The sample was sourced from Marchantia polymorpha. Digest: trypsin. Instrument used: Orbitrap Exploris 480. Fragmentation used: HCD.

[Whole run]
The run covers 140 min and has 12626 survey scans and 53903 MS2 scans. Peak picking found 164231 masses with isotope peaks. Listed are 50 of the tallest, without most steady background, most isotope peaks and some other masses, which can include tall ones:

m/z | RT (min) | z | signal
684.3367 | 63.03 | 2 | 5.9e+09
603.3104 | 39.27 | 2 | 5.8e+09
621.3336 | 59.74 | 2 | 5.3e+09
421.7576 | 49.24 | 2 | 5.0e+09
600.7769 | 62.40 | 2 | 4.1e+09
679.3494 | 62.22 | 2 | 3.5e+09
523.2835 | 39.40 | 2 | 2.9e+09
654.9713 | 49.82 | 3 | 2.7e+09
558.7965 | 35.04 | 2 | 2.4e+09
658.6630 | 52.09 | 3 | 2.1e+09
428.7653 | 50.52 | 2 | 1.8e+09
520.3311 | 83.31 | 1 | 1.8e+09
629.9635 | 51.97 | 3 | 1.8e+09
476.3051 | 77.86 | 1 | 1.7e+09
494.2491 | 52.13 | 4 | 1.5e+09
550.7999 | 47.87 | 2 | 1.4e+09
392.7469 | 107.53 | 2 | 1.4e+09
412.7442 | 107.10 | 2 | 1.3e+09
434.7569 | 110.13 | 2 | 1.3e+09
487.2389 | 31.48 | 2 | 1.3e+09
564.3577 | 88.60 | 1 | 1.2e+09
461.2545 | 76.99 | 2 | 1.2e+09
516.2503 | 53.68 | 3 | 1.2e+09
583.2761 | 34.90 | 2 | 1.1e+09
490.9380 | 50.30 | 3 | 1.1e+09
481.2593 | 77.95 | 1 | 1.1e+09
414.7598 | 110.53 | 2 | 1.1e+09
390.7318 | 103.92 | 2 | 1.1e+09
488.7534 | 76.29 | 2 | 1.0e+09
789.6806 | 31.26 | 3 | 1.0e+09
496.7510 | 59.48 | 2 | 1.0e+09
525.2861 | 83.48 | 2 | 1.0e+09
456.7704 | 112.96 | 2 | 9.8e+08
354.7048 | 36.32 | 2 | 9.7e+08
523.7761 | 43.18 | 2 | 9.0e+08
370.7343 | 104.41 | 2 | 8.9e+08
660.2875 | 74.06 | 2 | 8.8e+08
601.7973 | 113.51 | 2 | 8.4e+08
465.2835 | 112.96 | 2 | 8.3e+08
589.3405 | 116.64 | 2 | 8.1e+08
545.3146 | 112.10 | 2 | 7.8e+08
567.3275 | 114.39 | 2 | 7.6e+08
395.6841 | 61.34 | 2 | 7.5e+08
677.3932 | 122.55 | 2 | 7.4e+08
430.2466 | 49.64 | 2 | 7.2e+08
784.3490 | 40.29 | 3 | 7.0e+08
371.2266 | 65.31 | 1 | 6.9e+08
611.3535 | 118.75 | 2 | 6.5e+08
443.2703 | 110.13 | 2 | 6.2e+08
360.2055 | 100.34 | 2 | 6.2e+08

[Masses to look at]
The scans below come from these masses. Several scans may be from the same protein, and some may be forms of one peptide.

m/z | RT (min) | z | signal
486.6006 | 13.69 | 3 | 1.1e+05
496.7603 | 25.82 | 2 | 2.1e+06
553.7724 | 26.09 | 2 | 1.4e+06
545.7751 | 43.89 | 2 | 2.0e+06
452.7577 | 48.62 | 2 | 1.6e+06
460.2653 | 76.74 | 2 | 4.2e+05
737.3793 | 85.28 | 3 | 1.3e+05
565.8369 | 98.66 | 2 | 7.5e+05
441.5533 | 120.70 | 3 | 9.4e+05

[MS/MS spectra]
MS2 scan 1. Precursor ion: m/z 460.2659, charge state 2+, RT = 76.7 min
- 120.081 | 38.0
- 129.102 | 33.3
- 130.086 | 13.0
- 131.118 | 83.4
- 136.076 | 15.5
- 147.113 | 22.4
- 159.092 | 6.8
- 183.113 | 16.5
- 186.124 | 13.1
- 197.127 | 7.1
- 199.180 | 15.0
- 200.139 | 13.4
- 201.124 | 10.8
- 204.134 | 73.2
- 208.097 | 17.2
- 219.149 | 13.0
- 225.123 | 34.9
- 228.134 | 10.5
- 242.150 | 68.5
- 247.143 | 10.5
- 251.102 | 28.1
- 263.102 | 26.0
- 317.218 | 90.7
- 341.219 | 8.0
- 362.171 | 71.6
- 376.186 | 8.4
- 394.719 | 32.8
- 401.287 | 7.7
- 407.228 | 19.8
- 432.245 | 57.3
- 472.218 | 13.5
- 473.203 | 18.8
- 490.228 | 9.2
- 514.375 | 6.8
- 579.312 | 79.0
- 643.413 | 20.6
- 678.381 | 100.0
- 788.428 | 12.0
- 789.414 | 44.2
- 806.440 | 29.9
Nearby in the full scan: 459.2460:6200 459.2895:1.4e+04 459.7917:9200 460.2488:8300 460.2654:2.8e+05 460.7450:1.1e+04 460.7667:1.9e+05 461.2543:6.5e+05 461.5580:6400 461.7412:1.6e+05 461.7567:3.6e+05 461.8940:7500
What each peak is:
mz,ion
120.081,immonium F
129.102,y1-H2O
130.086,y1-NH3
147.113,y1
186.124,y2-H2O
200.139,internal-QV-CO
204.134,y2
219.149,internal-VF-CO
225.123,b2-NH3
228.134,internal-QV
242.150,b2
247.143,internal-VF
263.102,internal-FD
317.218,y3
341.219,b3
362.171,internal-VFD
376.186,internal-FDL
394.719,y7-H2O 2+
432.245,y4
490.228,internal-QVFD
579.312,y5
678.381,y6
788.428,y7-H2O
789.414,y7-NH3
806.440,y7
Call: IQVFDLGK
Posterior probability: 0.99
Source protein: Nucleoporin Nup133/Nup155-like N-terminal domain-containing protein (AXG93_4031s1120, A0A176WFD6)

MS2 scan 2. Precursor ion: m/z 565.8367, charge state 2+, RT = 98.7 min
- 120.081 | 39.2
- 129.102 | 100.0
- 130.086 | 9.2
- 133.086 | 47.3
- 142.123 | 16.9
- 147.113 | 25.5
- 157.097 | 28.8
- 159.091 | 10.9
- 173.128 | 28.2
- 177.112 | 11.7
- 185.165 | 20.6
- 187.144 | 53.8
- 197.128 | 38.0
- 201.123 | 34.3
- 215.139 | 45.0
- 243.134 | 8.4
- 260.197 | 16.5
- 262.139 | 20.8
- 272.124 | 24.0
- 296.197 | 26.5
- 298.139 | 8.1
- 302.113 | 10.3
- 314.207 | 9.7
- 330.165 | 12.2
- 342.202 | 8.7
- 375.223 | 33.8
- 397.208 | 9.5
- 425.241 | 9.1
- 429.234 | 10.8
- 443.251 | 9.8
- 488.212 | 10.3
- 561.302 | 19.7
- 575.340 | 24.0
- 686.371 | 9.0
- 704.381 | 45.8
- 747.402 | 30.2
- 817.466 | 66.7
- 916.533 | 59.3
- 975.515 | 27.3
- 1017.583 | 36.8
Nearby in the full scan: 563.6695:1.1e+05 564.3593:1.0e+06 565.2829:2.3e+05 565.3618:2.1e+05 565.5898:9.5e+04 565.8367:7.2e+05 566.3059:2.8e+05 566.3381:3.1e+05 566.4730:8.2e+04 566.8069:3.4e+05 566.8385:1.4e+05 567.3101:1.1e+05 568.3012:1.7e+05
What each peak is:
mz,ion
129.102,y1-H2O
130.086,y1-NH3
147.113,y1
173.128,internal-TV-CO
187.144,a2
197.128,b2-H2O
201.123,internal-TV
215.139,b2
243.134,internal-IE
262.139,y2
296.197,b3-H2O
314.207,b3
330.165,internal-IES
342.202,internal-VIE
375.223,y3
429.234,internal-VIES
443.251,internal-TVIE
575.340,y5
686.371,y6-H2O
704.381,y6
817.466,y7
916.533,y8
1017.583,y9
Call: ITVIESLLDK
Posterior probability: 0.99
Source protein: Phosphoglycerate kinase (AXG93_1543s1030, A0A176VXE6)
Apparently also in the isolation window: GVDLSVWDIK [z=2] - b2 157.097, y2 260.197, b3 272.124, y4 561.302, y6 747.402, y8 975.515

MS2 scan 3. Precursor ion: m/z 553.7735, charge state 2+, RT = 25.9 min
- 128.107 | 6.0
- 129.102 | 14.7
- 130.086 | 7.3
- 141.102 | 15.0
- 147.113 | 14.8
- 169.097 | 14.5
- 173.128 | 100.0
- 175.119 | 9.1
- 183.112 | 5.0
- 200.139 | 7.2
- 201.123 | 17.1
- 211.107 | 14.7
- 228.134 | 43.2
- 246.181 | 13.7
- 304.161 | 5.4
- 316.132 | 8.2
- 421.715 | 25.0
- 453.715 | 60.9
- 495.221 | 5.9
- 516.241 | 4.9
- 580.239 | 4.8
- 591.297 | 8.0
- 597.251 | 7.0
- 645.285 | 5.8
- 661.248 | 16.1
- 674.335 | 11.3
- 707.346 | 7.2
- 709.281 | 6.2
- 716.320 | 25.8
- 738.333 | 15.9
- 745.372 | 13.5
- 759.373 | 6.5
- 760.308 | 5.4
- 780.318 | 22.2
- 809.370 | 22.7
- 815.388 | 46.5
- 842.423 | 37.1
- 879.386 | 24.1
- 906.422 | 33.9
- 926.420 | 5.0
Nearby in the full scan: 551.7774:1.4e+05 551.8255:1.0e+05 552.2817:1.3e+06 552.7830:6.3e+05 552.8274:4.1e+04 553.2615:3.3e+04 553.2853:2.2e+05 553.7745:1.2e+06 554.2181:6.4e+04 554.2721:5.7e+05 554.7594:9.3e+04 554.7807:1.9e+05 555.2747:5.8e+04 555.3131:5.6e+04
What each peak is:
mz,ion
129.102,y1-H2O
130.086,y1-NH3
141.102,internal-PA-CO
147.113,y1
169.097,internal-PA
173.128,a2
183.112,b2-H2O
201.123,b2
246.181,y2
316.132,internal-PAM(ox)
421.715,y8-CH4SO 2+
453.715,y8 2+
591.297,y5
661.248,internal-PAM(ox)SEE
674.335,y6-CH4SO
738.333,y6
745.372,y7-CH4SO
809.370,y7
842.423,y8-CH4SO
906.422,y8
Call: TVPAM(ox)SEEVK
Posterior probability: 0.99
Source protein: S1 motif domain-containing protein (AXG93_3384s1210, A0A176WEU9)

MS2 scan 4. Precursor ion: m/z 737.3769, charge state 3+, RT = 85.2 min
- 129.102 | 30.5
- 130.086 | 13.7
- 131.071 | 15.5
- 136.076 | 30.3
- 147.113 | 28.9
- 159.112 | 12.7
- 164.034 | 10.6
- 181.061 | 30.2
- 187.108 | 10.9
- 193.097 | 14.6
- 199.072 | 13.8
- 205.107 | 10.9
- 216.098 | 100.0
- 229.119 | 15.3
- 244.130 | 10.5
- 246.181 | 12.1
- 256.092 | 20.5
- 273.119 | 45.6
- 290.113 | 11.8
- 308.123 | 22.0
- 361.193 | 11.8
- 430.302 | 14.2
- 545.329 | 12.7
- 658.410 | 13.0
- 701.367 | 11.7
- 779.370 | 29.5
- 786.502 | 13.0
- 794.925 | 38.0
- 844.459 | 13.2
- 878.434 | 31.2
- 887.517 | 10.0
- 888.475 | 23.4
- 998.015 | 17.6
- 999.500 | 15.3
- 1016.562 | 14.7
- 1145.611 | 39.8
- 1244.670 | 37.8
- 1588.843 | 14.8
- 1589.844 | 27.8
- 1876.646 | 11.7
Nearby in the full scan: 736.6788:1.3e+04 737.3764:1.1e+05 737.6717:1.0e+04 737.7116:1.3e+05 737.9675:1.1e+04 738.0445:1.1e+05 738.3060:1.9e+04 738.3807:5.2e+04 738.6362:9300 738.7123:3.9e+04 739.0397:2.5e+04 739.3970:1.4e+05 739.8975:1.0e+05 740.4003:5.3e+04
What each peak is:
mz,ion
129.102,y1-H2O
130.086,y1-NH3
136.076,immonium Y
147.113,y1
159.112,y3 2+
187.108,internal-SV
199.072,b2-NH3
216.098,b2
229.119,internal-VE
244.130,internal-DK
246.181,y2
256.092,b3-NH3
273.119,b3
290.113,internal-GYS-H2O
308.123,internal-GYS
430.302,y4
545.329,y5
658.410,y6
786.502,y7
794.925,y15 2+
844.459,y16 2+
998.015,y19 2+
1016.562,y9
1145.611,y10
1244.670,y11
1588.843,y15
1589.844,y15 M+1
Call: SQGYSVGSSLVEDDKLDLAVK
Posterior probability: 0.99
Source protein: Phosphoglycerate kinase (AXG93_1543s1030, A0A176VXE6)

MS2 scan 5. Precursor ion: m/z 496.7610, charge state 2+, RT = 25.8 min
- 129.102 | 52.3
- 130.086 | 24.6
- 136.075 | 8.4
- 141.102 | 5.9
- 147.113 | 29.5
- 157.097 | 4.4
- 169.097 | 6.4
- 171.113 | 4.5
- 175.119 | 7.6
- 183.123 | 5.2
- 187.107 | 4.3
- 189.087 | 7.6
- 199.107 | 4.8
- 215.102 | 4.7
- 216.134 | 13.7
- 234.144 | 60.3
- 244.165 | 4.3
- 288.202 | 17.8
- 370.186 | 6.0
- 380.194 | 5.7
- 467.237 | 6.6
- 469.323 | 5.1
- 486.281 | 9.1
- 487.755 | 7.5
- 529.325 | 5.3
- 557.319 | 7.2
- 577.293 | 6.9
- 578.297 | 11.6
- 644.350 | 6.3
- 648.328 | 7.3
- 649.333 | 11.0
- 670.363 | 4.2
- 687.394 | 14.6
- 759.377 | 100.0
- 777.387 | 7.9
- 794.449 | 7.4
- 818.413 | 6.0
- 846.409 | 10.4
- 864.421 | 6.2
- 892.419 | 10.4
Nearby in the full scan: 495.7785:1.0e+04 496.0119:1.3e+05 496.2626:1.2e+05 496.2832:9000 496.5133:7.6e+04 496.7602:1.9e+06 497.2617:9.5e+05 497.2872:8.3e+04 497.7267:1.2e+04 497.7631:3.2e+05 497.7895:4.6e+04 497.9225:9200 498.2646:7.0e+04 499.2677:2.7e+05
What each peak is: nothing assigned
Call: no reliable match

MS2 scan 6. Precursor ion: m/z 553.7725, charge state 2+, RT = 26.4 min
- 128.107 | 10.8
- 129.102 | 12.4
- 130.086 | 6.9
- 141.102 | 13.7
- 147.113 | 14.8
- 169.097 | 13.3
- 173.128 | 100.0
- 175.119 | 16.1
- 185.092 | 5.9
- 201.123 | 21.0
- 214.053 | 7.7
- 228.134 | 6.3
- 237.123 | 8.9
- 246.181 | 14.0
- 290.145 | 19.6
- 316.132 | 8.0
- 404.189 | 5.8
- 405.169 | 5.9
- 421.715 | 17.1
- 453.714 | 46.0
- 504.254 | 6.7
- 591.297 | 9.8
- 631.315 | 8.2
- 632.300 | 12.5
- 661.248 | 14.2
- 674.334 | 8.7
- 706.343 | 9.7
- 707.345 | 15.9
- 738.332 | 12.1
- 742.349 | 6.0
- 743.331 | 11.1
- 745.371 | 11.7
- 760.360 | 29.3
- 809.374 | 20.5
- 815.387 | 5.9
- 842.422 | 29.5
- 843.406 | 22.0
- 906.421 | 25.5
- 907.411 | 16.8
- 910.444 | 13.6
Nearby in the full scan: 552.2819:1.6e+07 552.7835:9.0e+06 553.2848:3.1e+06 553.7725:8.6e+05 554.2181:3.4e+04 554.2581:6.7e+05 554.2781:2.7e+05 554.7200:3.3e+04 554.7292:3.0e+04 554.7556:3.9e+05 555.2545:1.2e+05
The same precursor as scan 3 and at about the same time. Shared peaks include that scan's b2, y1, y2, y5, y6, y7, y8 and y8 2+.
What each peak is:
mz,ion
129.102,y1-H2O
130.086,y1-NH3
141.102,internal-PA-CO
147.113,y1
169.097,internal-PA
173.128,a2
201.123,b2
246.181,y2
316.132,internal-PAM(ox)
421.715,y8-CH4SO 2+
453.714,y8 2+
591.297,y5
661.248,internal-PAM(ox)SEE
674.334,y6-CH4SO
738.332,y6
745.371,y7-CH4SO
809.374,y7
842.422,y8-CH4SO
906.421,y8
Call: TVPAM(ox)SEEVK
Posterior probability: 0.99
Source protein: S1 motif domain-containing protein (AXG93_3384s1210, A0A176WEU9)

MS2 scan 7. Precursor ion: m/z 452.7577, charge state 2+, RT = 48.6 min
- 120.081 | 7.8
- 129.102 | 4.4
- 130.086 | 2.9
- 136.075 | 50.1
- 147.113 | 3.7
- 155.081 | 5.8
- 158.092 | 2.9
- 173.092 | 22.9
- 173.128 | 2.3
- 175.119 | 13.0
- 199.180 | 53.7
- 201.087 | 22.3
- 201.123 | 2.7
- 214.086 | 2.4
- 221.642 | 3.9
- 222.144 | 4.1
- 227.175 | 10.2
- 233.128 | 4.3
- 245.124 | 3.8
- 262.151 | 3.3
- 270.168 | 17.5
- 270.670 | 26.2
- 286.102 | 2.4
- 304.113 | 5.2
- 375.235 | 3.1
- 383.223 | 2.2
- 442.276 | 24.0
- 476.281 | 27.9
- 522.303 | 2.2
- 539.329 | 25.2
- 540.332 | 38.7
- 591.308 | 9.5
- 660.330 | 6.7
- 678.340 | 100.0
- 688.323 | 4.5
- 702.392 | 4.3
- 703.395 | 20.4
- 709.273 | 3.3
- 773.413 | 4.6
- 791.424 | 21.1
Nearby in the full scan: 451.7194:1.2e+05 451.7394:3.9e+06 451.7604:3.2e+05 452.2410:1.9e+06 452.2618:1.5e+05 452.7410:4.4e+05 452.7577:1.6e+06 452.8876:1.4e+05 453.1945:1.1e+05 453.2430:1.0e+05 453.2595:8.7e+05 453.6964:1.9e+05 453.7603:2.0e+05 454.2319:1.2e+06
What each peak is:
mz,ion
158.092,y1-NH3
173.128,internal-LS-CO
175.119,y1
199.180,a2
201.123,internal-LS
227.175,b2
245.124,y2-NH3
262.151,y2
286.102,internal-SDT-H2O
304.113,internal-SDT
375.235,y3
476.281,y4
591.308,y5
660.330,y6-H2O
678.340,y6
773.413,y7-H2O
791.424,y7
Call: LLSDTISR
Posterior probability: 0.98
Source protein: Nucleoporin Nup133/Nup155-like N-terminal domain-containing protein (AXG93_4031s1120, A0A176WFD6)

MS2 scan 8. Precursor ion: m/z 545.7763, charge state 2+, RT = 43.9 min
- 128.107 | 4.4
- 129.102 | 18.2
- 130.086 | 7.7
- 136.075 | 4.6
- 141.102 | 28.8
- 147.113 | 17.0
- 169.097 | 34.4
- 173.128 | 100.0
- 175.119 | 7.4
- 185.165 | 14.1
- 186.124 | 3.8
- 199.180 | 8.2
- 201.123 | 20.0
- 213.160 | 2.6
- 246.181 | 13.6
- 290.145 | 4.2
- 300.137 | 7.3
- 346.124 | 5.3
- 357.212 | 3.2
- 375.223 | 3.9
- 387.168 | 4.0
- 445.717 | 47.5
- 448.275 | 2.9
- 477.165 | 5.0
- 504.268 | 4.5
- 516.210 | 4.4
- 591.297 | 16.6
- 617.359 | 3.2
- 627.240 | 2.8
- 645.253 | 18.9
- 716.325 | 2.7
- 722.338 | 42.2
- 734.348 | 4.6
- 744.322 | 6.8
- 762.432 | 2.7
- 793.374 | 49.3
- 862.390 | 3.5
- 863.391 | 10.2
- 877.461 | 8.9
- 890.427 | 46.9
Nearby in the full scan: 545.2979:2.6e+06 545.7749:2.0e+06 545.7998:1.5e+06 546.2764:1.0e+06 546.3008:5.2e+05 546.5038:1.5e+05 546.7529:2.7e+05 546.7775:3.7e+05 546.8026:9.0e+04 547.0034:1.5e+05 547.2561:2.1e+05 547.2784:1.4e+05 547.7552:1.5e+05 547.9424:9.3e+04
Against scan 6, this peptide measures about 15.99 Da lighter. Recurring here: that scan's b2, y1, y2 and y5. Shifted by that mass, divided by the ion's charge: that scan's y6 to 722.338, y7 to 793.374, y8 to 890.427, y8 2+ to 445.717.
What each peak is:
mz,ion
129.102,y1-H2O
130.086,y1-NH3
141.102,internal-PA-CO
147.113,y1
169.097,internal-PA
173.128,a2
201.123,b2
246.181,y2
300.137,internal-PAM
346.124,internal-SEE
357.212,y3-H2O
375.223,y3
387.168,internal-PAMS
445.717,y8 2+
477.165,internal-MSEE
504.268,y4
516.210,internal-PAMSE
591.297,y5
645.253,internal-PAMSEE
716.325,b7
722.338,y6
793.374,y7
890.427,y8
Call: TVPAMSEEVK
Posterior probability: 0.99
Source protein: S1 motif domain-containing protein (AXG93_3384s1210, A0A176WEU9)

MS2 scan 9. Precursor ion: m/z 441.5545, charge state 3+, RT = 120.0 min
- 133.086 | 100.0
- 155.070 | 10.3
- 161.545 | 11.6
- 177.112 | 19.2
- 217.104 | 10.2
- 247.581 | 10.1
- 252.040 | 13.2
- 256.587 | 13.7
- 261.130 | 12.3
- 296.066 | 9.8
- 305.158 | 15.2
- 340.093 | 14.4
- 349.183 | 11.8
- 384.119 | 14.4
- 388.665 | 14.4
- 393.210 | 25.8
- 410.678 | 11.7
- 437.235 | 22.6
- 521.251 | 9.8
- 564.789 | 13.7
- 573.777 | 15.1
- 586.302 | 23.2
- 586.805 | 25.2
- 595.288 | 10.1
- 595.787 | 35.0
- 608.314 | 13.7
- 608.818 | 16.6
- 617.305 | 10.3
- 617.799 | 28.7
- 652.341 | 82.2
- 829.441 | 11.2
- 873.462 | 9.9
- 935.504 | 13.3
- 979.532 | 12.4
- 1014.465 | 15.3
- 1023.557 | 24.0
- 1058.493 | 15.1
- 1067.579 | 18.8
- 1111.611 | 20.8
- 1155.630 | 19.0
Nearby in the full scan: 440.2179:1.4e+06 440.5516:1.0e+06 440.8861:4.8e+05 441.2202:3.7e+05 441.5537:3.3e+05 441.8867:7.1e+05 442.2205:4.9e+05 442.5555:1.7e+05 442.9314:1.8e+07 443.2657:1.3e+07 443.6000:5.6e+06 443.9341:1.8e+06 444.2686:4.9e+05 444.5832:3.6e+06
What each peak is: nothing assigned
Call: no reliable match

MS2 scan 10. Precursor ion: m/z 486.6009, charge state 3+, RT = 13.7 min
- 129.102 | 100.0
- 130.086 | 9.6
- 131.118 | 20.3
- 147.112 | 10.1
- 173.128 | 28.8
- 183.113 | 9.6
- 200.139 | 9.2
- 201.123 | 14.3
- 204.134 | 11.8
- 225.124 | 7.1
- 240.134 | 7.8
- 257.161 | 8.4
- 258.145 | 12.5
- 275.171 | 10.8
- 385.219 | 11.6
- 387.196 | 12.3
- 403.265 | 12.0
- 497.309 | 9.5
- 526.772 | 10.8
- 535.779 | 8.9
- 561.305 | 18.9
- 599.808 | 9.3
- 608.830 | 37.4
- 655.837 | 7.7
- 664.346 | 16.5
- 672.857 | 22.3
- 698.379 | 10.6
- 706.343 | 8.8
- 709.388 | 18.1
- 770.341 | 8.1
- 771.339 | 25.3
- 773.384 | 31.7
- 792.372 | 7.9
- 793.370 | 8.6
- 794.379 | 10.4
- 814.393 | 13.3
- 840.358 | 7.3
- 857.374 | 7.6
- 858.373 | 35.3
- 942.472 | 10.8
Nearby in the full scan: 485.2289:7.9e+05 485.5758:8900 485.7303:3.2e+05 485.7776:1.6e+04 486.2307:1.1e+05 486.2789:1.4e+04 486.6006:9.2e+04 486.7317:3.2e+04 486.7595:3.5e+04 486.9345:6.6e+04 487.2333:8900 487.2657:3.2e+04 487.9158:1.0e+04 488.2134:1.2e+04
What each peak is: nothing assigned
Call: none found

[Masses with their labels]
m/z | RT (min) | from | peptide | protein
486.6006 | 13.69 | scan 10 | unknown | -
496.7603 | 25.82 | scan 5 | unknown | -
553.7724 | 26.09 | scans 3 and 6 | TVPAM(ox)SEEVK | S1 motif domain-containing protein (A0A176WEU9)
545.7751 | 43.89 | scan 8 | TVPAMSEEVK | S1 motif domain-containing protein (A0A176WEU9)
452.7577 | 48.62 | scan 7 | LLSDTISR | Nucleoporin Nup133/Nup155-like N-terminal domain-containing protein (A0A176WFD6)
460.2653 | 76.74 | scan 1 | IQVFDLGK | Nucleoporin Nup133/Nup155-like N-terminal domain-containing protein (A0A176WFD6)
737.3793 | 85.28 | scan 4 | SQGYSVGSSLVEDDKLDLAVK | Phosphoglycerate kinase (A0A176VXE6)
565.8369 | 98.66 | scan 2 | ITVIESLLDK | Phosphoglycerate kinase (A0A176VXE6)
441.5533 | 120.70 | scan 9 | unknown | -

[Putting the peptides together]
- Scans 1 and 7: 2 peptides of Nucleoporin Nup133/Nup155-like N-terminal domain-containing protein (AXG93_4031s1120, A0A176WFD6). These scans cover residues 18-25 and 277-284 of its 1510 residues.
- Scans 2 and 4: 2 peptides of Phosphoglycerate kinase (AXG93_1543s1030, A0A176VXE6). These scans cover residues 304-313 and 330-350 of its 502 residues.